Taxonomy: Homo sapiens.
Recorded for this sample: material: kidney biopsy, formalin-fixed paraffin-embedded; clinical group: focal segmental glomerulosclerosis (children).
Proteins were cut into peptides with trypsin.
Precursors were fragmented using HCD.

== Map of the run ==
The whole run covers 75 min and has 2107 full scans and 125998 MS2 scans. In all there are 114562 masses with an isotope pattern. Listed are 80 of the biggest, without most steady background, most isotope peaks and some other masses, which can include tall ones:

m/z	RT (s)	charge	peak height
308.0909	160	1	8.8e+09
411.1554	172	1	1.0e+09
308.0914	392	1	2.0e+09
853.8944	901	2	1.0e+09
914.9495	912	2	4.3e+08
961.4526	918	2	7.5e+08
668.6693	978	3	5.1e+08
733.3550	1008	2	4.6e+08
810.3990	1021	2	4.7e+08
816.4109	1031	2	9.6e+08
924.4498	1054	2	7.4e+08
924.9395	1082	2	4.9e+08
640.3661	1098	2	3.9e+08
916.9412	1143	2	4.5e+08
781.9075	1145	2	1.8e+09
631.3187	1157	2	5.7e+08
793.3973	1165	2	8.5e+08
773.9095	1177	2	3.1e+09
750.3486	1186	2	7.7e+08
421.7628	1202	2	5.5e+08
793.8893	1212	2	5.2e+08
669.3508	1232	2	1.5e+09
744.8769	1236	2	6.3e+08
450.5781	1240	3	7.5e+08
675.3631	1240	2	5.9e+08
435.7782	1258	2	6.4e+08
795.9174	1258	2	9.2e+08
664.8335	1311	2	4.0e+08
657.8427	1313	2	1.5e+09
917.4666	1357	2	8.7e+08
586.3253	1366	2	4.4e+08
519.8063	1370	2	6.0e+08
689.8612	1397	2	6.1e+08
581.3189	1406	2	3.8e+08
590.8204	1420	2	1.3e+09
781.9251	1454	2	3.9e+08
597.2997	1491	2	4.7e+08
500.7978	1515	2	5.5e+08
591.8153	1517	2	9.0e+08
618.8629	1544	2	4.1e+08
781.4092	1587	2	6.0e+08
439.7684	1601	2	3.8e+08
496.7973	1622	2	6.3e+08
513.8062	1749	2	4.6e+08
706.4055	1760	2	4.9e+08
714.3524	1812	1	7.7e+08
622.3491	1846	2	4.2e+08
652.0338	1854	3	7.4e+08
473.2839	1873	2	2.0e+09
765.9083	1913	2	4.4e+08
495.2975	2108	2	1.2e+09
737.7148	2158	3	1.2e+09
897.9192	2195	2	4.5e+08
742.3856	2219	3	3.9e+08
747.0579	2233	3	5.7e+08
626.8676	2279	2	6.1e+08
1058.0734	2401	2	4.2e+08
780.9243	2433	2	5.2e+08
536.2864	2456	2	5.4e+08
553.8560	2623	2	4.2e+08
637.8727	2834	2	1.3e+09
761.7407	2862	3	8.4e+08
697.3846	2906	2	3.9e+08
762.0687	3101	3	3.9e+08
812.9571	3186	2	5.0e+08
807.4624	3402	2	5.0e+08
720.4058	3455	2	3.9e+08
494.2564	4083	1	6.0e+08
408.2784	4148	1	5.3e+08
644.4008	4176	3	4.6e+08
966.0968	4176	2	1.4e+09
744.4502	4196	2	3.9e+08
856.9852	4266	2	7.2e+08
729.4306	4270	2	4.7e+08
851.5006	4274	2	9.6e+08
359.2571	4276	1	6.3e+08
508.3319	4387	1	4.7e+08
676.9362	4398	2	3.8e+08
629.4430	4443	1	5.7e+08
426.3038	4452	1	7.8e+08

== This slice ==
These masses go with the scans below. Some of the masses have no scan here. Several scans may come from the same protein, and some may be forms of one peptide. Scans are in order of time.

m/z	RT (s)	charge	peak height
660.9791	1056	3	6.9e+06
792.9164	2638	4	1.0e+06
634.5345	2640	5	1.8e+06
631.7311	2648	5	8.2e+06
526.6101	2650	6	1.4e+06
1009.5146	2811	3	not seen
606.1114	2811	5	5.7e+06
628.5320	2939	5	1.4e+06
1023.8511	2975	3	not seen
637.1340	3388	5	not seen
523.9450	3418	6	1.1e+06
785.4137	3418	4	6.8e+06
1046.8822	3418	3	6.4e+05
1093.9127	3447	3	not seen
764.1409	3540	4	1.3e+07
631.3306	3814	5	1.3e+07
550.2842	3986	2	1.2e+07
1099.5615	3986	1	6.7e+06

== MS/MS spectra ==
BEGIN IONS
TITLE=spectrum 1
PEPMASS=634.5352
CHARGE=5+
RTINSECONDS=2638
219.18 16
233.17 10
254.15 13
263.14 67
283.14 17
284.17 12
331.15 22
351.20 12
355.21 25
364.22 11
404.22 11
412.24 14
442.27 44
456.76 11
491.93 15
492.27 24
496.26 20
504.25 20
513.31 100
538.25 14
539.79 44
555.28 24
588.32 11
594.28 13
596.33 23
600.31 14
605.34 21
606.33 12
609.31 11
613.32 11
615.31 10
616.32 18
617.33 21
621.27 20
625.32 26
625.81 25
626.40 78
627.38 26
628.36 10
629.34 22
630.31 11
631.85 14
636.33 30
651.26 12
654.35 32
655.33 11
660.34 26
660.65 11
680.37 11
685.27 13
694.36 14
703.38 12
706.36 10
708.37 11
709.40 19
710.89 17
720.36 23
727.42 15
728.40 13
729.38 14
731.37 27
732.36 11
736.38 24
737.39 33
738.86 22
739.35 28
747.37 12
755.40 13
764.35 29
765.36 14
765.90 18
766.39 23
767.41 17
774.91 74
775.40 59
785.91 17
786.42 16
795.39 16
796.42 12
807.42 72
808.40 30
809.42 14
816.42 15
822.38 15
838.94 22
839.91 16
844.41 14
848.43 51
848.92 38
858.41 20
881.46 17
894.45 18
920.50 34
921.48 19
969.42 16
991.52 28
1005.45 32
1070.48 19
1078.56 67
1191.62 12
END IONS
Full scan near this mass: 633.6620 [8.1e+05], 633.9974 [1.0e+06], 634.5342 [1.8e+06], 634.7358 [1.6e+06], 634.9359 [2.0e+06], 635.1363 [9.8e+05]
Proposed sequence: no confident match

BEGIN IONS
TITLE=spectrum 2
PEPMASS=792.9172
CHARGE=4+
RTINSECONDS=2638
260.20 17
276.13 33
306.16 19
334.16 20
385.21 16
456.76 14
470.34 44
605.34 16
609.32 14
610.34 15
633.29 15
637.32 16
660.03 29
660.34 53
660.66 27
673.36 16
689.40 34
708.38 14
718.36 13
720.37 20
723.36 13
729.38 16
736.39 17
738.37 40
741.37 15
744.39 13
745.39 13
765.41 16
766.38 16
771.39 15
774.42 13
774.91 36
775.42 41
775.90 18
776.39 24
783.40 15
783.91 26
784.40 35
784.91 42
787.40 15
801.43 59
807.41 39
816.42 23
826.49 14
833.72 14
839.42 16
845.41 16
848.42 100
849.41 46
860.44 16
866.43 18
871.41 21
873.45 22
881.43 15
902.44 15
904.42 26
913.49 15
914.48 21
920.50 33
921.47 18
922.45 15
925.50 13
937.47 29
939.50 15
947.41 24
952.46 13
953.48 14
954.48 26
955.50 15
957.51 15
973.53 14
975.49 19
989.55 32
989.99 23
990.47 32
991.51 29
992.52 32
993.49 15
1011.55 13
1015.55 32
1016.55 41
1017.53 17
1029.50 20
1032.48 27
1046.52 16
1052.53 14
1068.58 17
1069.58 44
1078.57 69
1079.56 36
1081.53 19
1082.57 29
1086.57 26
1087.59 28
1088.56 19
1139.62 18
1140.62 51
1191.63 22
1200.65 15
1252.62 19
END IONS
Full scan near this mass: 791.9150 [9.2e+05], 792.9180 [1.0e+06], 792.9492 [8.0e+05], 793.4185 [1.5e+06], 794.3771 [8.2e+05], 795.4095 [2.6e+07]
Proposed sequence: none found

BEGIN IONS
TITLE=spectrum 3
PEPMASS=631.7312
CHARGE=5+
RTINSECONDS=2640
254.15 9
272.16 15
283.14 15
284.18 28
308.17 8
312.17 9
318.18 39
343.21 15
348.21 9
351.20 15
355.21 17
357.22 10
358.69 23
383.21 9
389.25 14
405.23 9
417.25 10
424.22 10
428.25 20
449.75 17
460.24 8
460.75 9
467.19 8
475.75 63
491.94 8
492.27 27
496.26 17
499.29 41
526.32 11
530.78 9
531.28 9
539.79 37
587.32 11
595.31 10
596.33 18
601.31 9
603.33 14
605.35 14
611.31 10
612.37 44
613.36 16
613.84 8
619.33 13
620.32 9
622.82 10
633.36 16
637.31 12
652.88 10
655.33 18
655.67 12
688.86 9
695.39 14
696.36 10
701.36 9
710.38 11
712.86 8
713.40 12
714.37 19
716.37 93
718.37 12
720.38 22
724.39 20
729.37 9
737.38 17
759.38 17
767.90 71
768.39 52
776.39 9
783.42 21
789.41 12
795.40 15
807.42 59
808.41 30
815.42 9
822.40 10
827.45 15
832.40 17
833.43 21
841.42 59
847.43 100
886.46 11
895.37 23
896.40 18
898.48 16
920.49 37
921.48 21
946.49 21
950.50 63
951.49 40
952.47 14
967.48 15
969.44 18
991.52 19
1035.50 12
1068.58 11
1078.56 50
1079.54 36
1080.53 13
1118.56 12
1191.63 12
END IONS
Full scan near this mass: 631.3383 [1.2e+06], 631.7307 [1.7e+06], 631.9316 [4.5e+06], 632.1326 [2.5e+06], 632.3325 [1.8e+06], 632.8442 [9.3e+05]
Proposed sequence: K[+14.0157]VADALTNAVAHVDDM[+15.9949]PNALSALSDLHAHK
Confidence: 0.60
Competing matches: KVAD[+14.0157]ALTNAVAHVDDM[+15.9949]PNALSALSDLHAHK - 0.15; K[+14.0157]VADALTNAVAHVDDMP[+15.9949]NALSALSDLHAHK - 0.10; another sequence or form - 0.15
Peak identities for the leading candidate:
- internal PNA, 283.14
- internal VAH, 308.17
- b7-18^2, 348.21
- y3, 355.21
- b7^2, 357.22
- b8-18^2, 405.23
- b4, 428.25
- b9^2, 449.75
- y8^2, 460.75
- internal HVDD, 467.19
- y14^3, 491.94
- y4, 492.27
- y9^2, 496.26
- b5, 499.29
- y10-18^2, 530.78
- y10-18^2 iso1, 531.28
- y10^2, 539.79
- y11-18^2, 587.32
- y11^2, 596.33
- b12^2, 603.33
- y5, 605.35
- b6, 612.37
- b13^2, 652.88
- b19^3, 655.33
- y13^2, 688.86
- b14^2, 710.38
- y6, 720.38
- y14^2, 737.38
- b15-17^2, 759.38
- b15^2, 767.90
- y7-18, 789.41
- y7, 807.42
- b8, 827.45
- b16-18^2, 832.40
- b16^2, 841.42
- b9, 898.48
- y8, 920.49
- y9, 991.52
- y19-17^2, 1035.50
- y10, 1078.56
- y20^2, 1079.54
- y11, 1191.63

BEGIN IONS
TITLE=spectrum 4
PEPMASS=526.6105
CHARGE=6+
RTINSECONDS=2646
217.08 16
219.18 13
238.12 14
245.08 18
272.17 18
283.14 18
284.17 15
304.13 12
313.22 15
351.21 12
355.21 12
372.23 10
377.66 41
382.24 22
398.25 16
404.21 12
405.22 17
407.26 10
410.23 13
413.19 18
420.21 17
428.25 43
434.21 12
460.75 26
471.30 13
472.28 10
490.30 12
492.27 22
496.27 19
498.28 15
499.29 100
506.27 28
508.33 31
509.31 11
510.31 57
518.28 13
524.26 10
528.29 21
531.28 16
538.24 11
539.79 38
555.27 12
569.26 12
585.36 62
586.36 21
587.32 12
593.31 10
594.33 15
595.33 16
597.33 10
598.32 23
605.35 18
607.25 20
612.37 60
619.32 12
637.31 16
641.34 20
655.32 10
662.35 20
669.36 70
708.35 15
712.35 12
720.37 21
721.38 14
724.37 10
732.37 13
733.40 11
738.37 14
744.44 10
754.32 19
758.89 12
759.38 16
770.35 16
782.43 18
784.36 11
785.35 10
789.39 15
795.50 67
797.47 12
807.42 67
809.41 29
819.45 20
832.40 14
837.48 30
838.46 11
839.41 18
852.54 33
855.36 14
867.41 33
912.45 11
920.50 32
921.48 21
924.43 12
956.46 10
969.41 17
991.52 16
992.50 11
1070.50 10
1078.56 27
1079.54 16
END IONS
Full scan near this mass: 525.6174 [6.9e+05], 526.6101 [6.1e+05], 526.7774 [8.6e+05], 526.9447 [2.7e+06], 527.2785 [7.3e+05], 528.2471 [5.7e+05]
Proposed sequence: K[+14.0157]VADALTNAVAHVDDM[+15.9949]PNALSALSDLHAHK
Confidence: 0.60
Competing matches: K[+14.0157]VADALTNAVAHVDDMP[+15.9949]NALSALSDLHAHK - 0.20; KVAD[+14.0157]ALTNAVAHVDDM[+15.9949]PNALSALSDLHAHK - 0.05; another sequence or form - 0.15
Peak identities for the leading candidate:
- y4-17^2, 238.12
- internal PNA, 283.14
- y2, 284.17
- b3, 313.22
- y3, 355.21
- y7^2, 404.21
- b4, 428.25
- y8^2, 460.75
- y4, 492.27
- y9^2, 496.27
- b5, 499.29
- y10-17^2, 531.28
- y10^2, 539.79
- y11-18^2, 587.32
- b12-18^2, 594.33
- y5, 605.35
- b6, 612.37
- b19^3, 655.32
- y6, 720.37
- b15-18^2, 758.89
- b15-17^2, 759.38
- y7-18, 789.39
- y7, 807.42
- b16-18^2, 832.40
- y8, 920.50
- y9, 991.52
- y20-18^2, 1070.50
- y10, 1078.56
- y20^2, 1079.54

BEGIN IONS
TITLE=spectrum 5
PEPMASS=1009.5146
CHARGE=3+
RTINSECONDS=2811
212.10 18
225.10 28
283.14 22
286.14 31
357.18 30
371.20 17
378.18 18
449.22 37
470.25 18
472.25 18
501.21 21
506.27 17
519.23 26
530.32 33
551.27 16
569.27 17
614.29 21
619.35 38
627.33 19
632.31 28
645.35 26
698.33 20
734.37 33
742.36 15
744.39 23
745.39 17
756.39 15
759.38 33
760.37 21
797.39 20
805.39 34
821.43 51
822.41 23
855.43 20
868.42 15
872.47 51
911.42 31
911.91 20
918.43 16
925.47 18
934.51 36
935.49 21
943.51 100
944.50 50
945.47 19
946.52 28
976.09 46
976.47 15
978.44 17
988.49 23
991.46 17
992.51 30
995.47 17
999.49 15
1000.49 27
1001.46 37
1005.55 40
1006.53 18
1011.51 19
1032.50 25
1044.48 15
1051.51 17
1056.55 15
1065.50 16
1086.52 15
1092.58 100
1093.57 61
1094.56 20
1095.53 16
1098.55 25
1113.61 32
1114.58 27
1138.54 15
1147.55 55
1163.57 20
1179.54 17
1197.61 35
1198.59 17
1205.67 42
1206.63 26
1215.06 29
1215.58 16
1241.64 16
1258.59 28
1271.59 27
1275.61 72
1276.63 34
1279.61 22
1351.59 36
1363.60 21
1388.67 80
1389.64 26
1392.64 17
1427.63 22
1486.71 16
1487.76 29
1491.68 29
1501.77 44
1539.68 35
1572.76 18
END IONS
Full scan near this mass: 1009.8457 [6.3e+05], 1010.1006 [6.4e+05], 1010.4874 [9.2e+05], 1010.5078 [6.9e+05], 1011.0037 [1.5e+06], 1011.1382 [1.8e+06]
Proposed sequence: no confident match

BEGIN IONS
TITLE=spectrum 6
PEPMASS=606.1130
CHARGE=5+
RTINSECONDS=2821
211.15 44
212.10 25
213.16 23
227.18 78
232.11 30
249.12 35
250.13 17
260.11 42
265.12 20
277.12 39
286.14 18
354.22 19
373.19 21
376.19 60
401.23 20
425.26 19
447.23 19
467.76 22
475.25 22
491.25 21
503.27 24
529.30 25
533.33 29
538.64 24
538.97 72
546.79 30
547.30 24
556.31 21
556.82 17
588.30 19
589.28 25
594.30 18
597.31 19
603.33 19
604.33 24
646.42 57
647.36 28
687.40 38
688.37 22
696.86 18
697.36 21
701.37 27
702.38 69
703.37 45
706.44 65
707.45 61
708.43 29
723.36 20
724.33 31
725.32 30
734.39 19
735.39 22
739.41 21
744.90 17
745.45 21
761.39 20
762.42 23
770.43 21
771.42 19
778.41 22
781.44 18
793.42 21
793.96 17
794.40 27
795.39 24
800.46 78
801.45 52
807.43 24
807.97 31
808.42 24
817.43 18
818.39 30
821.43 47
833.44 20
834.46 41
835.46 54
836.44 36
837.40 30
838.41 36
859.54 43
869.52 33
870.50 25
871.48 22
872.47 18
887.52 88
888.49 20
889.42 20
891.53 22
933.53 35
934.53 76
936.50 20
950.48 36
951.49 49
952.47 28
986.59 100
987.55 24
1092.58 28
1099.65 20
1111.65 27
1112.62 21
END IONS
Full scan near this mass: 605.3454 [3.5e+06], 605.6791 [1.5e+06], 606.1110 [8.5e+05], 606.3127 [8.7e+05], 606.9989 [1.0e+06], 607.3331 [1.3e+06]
Proposed sequence: none found

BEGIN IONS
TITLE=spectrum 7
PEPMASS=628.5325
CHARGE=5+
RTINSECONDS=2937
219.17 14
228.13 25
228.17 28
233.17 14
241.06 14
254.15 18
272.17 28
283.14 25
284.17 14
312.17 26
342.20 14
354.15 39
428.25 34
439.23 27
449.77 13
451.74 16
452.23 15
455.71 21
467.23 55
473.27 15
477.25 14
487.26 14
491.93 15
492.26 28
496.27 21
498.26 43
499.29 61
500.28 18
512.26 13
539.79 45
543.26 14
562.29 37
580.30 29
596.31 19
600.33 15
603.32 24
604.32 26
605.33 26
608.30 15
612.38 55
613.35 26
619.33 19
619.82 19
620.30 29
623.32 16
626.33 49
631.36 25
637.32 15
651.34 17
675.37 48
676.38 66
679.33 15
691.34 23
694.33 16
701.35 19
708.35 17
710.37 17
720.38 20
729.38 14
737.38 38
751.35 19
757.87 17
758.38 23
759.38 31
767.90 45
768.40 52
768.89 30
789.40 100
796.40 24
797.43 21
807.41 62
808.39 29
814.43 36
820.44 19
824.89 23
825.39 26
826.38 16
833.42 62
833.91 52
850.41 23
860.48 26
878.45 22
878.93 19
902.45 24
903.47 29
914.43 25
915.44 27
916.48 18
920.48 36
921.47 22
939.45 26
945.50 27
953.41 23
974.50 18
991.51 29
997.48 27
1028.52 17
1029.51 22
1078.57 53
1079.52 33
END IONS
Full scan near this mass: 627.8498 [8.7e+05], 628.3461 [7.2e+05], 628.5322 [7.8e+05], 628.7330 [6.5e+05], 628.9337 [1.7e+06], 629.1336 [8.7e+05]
Proposed sequence: unidentified

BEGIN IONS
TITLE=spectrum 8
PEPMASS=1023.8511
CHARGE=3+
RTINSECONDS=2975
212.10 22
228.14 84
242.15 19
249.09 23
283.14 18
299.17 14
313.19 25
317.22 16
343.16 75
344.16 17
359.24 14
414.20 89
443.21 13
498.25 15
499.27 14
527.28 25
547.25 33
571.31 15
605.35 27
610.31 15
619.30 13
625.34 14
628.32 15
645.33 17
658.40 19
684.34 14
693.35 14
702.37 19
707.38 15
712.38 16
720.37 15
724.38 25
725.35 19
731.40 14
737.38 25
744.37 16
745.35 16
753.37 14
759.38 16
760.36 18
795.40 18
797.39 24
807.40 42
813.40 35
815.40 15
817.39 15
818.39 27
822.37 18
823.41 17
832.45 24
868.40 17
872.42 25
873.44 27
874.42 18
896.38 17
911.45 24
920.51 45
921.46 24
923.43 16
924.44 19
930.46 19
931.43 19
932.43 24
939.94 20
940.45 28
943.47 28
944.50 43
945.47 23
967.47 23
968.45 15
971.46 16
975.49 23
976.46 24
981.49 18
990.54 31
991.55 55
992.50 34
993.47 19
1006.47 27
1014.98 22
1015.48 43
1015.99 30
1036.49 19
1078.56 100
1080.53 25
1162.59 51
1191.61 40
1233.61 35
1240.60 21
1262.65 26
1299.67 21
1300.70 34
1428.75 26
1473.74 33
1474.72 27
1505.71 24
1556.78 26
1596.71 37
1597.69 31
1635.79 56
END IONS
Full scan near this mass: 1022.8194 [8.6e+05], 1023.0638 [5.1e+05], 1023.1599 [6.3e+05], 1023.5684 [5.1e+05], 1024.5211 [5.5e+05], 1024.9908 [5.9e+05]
Proposed sequence: [+57.0215]-VADALTNAVAHVDDM[+15.9949]PNALSALSDLHAHK
Confidence: 0.70
Competing matches: [+57.0215]-VADALTNAVAHVDDMP[+15.9949]NALSALSDLHAHK - 0.05; another sequence or form - 0.25
Peak identities for the leading candidate:
- b2, 228.14
- internal AVA, 242.15
- internal PNA, 283.14
- b3, 343.16
- b4, 414.20
- b5, 527.28
- y5, 605.35
- b6-18, 610.31
- b6, 628.32
- y6-18, 702.37
- y6, 720.37
- b7-18, 724.38
- b14^2, 725.35
- y14^2, 737.38
- b8-18, 795.40
- y7, 807.40
- b8, 813.40
- y8, 920.51
- b18-17^2, 931.43
- b18^2, 939.94
- b18^2 iso1, 940.45
- y18-64^2, 943.47
- y18^2, 975.49
- y9, 991.55
- y10, 1078.56
- b15, 1596.71

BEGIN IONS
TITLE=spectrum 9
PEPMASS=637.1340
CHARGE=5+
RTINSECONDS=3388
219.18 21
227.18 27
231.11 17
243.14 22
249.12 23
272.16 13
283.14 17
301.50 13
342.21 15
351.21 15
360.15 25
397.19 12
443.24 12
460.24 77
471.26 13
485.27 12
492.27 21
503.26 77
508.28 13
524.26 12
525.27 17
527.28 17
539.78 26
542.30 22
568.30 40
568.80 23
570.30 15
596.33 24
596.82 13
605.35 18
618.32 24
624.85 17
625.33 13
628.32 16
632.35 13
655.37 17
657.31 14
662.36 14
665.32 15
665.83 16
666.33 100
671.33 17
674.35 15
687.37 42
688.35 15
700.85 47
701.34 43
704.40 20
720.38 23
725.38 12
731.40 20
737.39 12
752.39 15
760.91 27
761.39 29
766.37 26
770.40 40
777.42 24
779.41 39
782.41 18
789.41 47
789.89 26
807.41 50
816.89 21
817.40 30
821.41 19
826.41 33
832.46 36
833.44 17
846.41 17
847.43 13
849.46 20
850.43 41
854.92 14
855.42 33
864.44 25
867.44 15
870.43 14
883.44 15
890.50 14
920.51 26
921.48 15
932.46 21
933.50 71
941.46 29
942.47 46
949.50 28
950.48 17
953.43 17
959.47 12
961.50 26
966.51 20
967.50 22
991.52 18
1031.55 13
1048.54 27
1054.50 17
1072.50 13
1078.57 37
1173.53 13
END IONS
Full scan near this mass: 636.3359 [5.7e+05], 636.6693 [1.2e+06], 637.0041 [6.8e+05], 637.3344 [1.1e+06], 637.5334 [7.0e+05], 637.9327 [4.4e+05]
Proposed sequence: [+57.0215]-KVADALTNAVAHVDDMPNALSALSDLHAHK
Confidence: 0.25
Competing matches: another sequence or form - 0.75
Peak identities:
- b4, 471.26
- y4, 492.27
- b5-17, 525.27
- y10^2, 539.78
- b5, 542.30
- y11^2, 596.33
- y5, 605.35
- b12^2, 624.85
- b6, 655.37
- y6, 720.38
- y14^2, 737.39
- b15^2, 789.41
- y7, 807.41
- b24^3, 821.41
- b16-17^2, 846.41
- b16^2, 854.92
- y8, 920.51
- y9, 991.52
- y10, 1078.57

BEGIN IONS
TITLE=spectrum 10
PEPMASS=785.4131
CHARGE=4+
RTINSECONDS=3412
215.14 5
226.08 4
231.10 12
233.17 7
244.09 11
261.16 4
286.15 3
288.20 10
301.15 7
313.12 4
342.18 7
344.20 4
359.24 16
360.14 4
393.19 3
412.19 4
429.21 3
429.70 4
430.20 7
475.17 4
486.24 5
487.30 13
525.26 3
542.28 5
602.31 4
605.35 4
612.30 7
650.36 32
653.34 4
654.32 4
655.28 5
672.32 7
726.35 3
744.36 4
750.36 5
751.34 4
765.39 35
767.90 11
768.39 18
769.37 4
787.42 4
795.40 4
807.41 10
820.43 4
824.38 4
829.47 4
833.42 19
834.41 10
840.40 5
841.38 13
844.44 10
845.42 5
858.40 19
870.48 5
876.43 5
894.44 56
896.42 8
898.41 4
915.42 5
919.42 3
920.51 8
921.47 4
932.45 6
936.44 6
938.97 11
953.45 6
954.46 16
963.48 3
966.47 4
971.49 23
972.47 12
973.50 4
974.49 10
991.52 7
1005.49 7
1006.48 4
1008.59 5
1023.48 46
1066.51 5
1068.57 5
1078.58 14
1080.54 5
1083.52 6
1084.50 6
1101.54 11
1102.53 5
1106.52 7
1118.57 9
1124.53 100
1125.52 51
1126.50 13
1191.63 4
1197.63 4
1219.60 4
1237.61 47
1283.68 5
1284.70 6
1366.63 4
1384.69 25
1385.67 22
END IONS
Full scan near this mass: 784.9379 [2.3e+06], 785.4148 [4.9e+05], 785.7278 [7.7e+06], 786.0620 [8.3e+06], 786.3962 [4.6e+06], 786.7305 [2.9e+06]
Proposed sequence: no peptide assigned

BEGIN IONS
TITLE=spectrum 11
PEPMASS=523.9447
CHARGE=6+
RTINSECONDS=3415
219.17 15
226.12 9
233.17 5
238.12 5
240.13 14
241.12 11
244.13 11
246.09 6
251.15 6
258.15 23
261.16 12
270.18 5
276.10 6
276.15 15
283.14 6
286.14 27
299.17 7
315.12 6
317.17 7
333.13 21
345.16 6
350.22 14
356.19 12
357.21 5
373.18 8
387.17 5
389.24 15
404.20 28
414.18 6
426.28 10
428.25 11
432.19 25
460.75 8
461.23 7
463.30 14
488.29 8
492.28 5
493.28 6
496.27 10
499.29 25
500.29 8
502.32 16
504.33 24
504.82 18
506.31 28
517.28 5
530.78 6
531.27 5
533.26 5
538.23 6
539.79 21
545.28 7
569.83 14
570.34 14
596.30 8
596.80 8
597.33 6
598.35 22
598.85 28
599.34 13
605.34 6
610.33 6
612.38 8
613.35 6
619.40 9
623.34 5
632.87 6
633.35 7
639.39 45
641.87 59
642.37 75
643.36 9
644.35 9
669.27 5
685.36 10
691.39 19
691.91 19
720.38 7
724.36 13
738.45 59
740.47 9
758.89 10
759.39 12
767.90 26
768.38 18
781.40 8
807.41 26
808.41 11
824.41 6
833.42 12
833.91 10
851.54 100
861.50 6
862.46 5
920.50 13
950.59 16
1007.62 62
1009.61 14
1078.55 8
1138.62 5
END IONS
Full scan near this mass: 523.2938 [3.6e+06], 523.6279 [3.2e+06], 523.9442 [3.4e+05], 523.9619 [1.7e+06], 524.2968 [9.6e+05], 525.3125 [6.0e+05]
Proposed sequence: K[+14.0157]VADALTNAVAHVDDMPNALSALSDLHAHK
Confidence: 0.30
Competing matches: KVAD[+14.0157]ALTNAVAHVDDMPNALSALSDLHAHK - 0.05; another sequence or form - 0.65
Peak identities for the leading candidate:
- y4-17^2, 238.12
- b7^2, 357.21
- y7^2, 404.20
- b4, 428.25
- y8^2, 460.75
- y4, 492.28
- y9^2, 496.27
- b5, 499.29
- y10-18^2, 530.78
- y10-17^2, 531.27
- y10^2, 539.79
- b6, 612.38
- y12-17^2, 623.34
- b13-17^2, 644.35
- y6, 720.38
- b15-18^2, 758.89
- b15-17^2, 759.39
- b15^2, 767.90
- y7, 807.41
- b16-18^2, 824.41
- b16^2, 833.42
- y8, 920.50
- y10, 1078.55

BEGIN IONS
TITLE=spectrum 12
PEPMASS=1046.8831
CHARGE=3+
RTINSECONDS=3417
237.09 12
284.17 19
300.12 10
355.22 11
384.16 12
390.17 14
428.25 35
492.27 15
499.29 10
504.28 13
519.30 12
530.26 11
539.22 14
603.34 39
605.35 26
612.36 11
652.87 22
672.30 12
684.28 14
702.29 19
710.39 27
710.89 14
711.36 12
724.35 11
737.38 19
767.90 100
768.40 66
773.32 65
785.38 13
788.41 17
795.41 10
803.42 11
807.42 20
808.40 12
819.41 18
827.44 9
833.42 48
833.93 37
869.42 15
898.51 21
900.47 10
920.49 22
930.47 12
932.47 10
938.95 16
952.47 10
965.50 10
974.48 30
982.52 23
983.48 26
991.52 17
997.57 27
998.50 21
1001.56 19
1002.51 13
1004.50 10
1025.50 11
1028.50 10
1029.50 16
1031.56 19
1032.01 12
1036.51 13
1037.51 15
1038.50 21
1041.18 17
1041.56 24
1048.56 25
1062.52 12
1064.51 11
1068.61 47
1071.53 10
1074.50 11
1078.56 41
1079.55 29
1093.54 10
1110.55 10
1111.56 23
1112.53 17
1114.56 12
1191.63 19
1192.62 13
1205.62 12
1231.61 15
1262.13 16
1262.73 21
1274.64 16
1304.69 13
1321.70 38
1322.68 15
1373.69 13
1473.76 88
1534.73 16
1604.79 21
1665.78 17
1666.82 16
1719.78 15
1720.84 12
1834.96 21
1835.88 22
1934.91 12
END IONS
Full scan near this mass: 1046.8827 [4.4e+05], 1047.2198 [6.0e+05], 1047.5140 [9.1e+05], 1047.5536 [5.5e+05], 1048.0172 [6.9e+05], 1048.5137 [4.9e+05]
Proposed sequence: K[+14.0157]VADALTNAVAHVDDMPNALSALSDLHAHK
Confidence: 0.70
Competing matches: KVAD[+14.0157]ALTNAVAHVDDMPNALSALSDLHAHK - 0.20; another sequence or form - 0.10
Peak identities for the leading candidate:
- y2, 284.17
- y3, 355.22
- b4, 428.25
- y4, 492.27
- b5, 499.29
- b12^2, 603.34
- y5, 605.35
- b13^2, 652.87
- b14^2, 710.39
- y14^2, 737.38
- b15^2, 767.90
- y7, 807.42
- b16^2, 833.42
- b9, 898.51
- y8, 920.49
- b18^2, 938.95
- b19-18^2, 965.50
- b19^2, 974.48
- y9, 991.52
- b10, 997.57
- precursor-17^3, 1041.18
- y20-18^2, 1062.52
- b11, 1068.61
- y20^2, 1071.53
- y10, 1078.56
- y21-17^2, 1112.53
- y11, 1191.63
- y14, 1473.76
- y15, 1604.79

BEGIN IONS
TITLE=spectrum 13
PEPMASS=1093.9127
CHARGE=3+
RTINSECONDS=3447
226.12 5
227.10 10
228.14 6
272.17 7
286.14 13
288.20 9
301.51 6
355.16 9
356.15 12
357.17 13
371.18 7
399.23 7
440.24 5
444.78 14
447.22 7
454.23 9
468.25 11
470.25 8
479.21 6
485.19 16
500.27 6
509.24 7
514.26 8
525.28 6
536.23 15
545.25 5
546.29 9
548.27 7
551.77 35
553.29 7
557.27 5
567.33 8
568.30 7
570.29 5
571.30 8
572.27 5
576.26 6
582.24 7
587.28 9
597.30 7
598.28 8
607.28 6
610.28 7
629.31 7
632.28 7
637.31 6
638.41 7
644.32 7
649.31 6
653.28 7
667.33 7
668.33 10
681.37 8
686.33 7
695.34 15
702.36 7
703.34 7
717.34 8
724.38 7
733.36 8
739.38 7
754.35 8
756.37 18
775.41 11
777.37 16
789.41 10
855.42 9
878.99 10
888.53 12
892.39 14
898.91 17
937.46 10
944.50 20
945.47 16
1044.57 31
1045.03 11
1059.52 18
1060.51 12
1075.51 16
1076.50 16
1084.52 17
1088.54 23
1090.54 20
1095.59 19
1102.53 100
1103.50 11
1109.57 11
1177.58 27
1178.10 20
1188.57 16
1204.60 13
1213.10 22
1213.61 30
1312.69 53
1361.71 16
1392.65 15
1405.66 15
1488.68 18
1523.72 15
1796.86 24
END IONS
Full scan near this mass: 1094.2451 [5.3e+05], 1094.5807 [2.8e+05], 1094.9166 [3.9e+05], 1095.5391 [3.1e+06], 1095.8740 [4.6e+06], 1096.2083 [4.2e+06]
Proposed sequence: VADALTNAVAHVDDMPNALSALSDLHAHK[+14.0157]LR
Confidence: 0.40
Competing matches: another sequence or form - 0.60
Peak identities:
- b3, 286.14
- y2, 288.20
- b4, 357.17
- y7^2, 444.78
- b6-18, 553.29
- b6, 571.30
- y5, 638.41
- b7-18, 667.33
- b7-17, 668.33
- y12^2, 681.37
- b8, 756.37
- y16^2, 878.99
- y7, 888.53
- y17^2, 944.50
- y19^2, 1059.52
- y21^2, 1177.58
- y22-17^2, 1204.60
- y22^2, 1213.10
- b14, 1392.65
- b15, 1523.72

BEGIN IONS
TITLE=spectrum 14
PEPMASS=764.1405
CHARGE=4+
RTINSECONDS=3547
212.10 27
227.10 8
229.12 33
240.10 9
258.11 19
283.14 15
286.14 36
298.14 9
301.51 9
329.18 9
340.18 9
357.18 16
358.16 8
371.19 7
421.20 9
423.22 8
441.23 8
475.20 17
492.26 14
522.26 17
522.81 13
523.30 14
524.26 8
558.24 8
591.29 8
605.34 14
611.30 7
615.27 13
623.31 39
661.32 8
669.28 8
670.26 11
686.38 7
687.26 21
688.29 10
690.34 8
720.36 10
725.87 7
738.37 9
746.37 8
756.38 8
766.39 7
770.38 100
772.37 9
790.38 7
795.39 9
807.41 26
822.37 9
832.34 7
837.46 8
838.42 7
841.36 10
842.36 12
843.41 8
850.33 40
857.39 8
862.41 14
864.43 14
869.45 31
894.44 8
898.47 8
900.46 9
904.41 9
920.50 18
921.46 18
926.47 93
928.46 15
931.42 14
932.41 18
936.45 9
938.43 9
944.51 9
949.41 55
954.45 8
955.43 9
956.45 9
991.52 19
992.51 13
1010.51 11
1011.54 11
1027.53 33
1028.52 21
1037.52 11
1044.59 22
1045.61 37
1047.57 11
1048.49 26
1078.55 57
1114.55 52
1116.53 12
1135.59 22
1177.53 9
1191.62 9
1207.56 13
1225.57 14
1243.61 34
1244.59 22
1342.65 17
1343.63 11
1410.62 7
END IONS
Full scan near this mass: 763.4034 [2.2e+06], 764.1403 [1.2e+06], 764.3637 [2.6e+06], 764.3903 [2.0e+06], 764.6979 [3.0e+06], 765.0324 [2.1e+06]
Proposed sequence: VADALTNAVAH[+57.0215]VDDMPNALSALSDLHAHK
Confidence: 0.30
Competing matches: another sequence or form - 0.70
Peak identities:
- b3, 286.14
- a4, 329.18
- b4, 357.18
- y4, 492.26
- y5, 605.34
- y6, 720.36
- b8-18, 738.37
- b8, 756.38
- y22^3, 790.38
- y7, 807.41
- b9-17, 838.42
- b26^3, 900.46
- y8, 920.50
- b10, 926.47
- y9, 991.52
- y10, 1078.55
- y11, 1191.62

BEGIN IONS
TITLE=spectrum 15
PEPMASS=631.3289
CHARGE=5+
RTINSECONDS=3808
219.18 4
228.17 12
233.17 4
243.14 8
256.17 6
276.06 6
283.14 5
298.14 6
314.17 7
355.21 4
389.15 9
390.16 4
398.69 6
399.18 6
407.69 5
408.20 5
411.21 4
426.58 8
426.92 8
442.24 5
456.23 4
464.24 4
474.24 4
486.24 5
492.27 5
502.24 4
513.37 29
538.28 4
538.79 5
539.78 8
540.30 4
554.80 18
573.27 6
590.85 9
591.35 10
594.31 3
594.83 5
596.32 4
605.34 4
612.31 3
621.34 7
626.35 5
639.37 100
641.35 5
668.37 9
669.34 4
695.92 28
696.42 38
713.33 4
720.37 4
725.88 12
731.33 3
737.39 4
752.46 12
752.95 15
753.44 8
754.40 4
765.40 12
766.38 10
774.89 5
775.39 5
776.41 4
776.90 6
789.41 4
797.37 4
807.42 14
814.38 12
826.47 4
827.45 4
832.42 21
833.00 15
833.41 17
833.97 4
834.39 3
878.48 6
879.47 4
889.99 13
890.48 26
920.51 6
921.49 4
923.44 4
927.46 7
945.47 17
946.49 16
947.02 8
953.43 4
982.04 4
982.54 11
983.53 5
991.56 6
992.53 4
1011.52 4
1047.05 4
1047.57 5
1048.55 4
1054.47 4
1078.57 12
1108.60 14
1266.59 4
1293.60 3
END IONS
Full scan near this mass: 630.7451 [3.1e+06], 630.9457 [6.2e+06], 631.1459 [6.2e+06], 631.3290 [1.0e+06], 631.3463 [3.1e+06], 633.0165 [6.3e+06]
Proposed sequence: K[+27.9949]VADALTNAVAHVDDMPNALSALSDLHAHK
Confidence: 0.40
Competing matches: another sequence or form - 0.60
Peak identities:
- a2, 228.17
- b2, 256.17
- y3, 355.21
- b4, 442.24
- y4, 492.27
- y10^2, 539.78
- y11^2, 596.32
- y5, 605.34
- b6, 626.35
- y6, 720.37
- y14^2, 737.39
- b15-17^2, 766.38
- b15^2, 774.89
- b15^2 iso1, 775.39
- y7-18, 789.41
- y7, 807.42
- y8, 920.51
- y10, 1078.57

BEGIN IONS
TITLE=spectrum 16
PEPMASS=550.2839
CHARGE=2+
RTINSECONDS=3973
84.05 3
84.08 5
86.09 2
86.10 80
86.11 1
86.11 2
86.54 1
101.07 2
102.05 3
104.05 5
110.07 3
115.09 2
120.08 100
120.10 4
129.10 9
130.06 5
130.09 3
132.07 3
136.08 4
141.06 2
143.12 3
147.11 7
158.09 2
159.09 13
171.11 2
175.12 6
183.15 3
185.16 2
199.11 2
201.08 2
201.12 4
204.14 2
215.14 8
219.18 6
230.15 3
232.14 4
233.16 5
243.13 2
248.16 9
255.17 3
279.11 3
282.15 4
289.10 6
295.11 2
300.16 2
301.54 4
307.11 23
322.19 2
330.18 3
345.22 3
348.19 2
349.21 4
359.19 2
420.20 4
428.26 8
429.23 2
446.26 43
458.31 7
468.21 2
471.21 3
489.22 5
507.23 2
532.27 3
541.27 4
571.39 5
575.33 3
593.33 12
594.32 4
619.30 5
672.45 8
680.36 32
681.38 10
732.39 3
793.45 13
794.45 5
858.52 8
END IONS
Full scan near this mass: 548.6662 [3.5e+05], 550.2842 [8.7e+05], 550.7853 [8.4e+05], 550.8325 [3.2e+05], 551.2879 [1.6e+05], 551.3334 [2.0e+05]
Proposed sequence: [+27.9949]-MFLSFPTTK
Confidence: 0.85
Competing matches: another sequence or form - 0.15
Peak identities:
- immonium K-17, 84.08
- immonium L/I, 86.10
- immonium M, 104.05
- immonium F, 120.08
- y1-18, 129.10
- y1-17, 130.09
- y1, 147.11
- internal PT-28, 171.11
- internal PT, 199.11
- internal LS, 201.12
- y2-18, 230.15
- y2, 248.16
- a2, 279.11
- internal PTT-18, 282.15
- b2-18, 289.10
- internal PTT, 300.16
- b2, 307.11
- internal FLS-18, 330.18
- internal FLS, 348.19
- y3, 349.21
- b3, 420.20
- y4-18, 428.26
- y4-17, 429.23
- y4, 446.26
- b4-18, 489.22
- b4, 507.23
- precursor-18^2, 541.27
- y5-18, 575.33
- y5, 593.33
- y6, 680.36
- y7, 793.45

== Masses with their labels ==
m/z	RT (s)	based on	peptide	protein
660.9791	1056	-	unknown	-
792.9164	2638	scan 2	unknown	-
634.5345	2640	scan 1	unknown	-
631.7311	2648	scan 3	K[+14.0157]VADALTNAVAHVDDM[+15.9949]PNALSALSDLHAHK (site uncertain)	HBA1 (or a close relative)
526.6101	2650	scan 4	K[+14.0157]VADALTNAVAHVDDM[+15.9949]PNALSALSDLHAHK (site uncertain)	HBA1 (or a close relative)
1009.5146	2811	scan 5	unknown	-
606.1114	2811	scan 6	unknown	-
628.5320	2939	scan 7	unknown	-
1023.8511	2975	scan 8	[+57.0215]-VADALTNAVAHVDDM[+15.9949]PNALSALSDLHAHK (uncertain)	HBA1 (or a close relative), if the peptide is right
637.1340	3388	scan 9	[+57.0215]-KVADALTNAVAHVDDMPNALSALSDLHAHK (only a guess)	HBA1 (or a close relative), if the peptide is right
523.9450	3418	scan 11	K[+14.0157]VADALTNAVAHVDDMPNALSALSDLHAHK (only a guess)	HBA1 (or a close relative), if the peptide is right
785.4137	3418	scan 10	unknown	-
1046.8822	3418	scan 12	K[+14.0157]VADALTNAVAHVDDMPNALSALSDLHAHK (site uncertain)	HBA1 (or a close relative)
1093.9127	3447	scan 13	VADALTNAVAHVDDMPNALSALSDLHAHK[+14.0157]LR (only a guess)	HBA1 (or a close relative), if the peptide is right
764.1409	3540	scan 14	VADALTNAVAH[+57.0215]VDDMPNALSALSDLHAHK (only a guess)	HBA1 (or a close relative), if the peptide is right
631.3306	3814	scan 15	K[+27.9949]VADALTNAVAHVDDMPNALSALSDLHAHK (only a guess)	HBA1 (or a close relative), if the peptide is right
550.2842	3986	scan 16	[+27.9949]-MFLSFPTTK	HBA1 (or a close relative)
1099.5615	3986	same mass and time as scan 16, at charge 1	[+27.9949]-MFLSFPTTK	HBA1 (or a close relative)

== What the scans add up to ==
- Scans 3, 4, 12 and 16: 2 peptides of Hemoglobin subunit alpha (HBA1, P69905). These scans cover residues 33-41 and 62-91 of its 142 residues. Scans 8, 9, 11, 13, 14 and 15 may belong here too.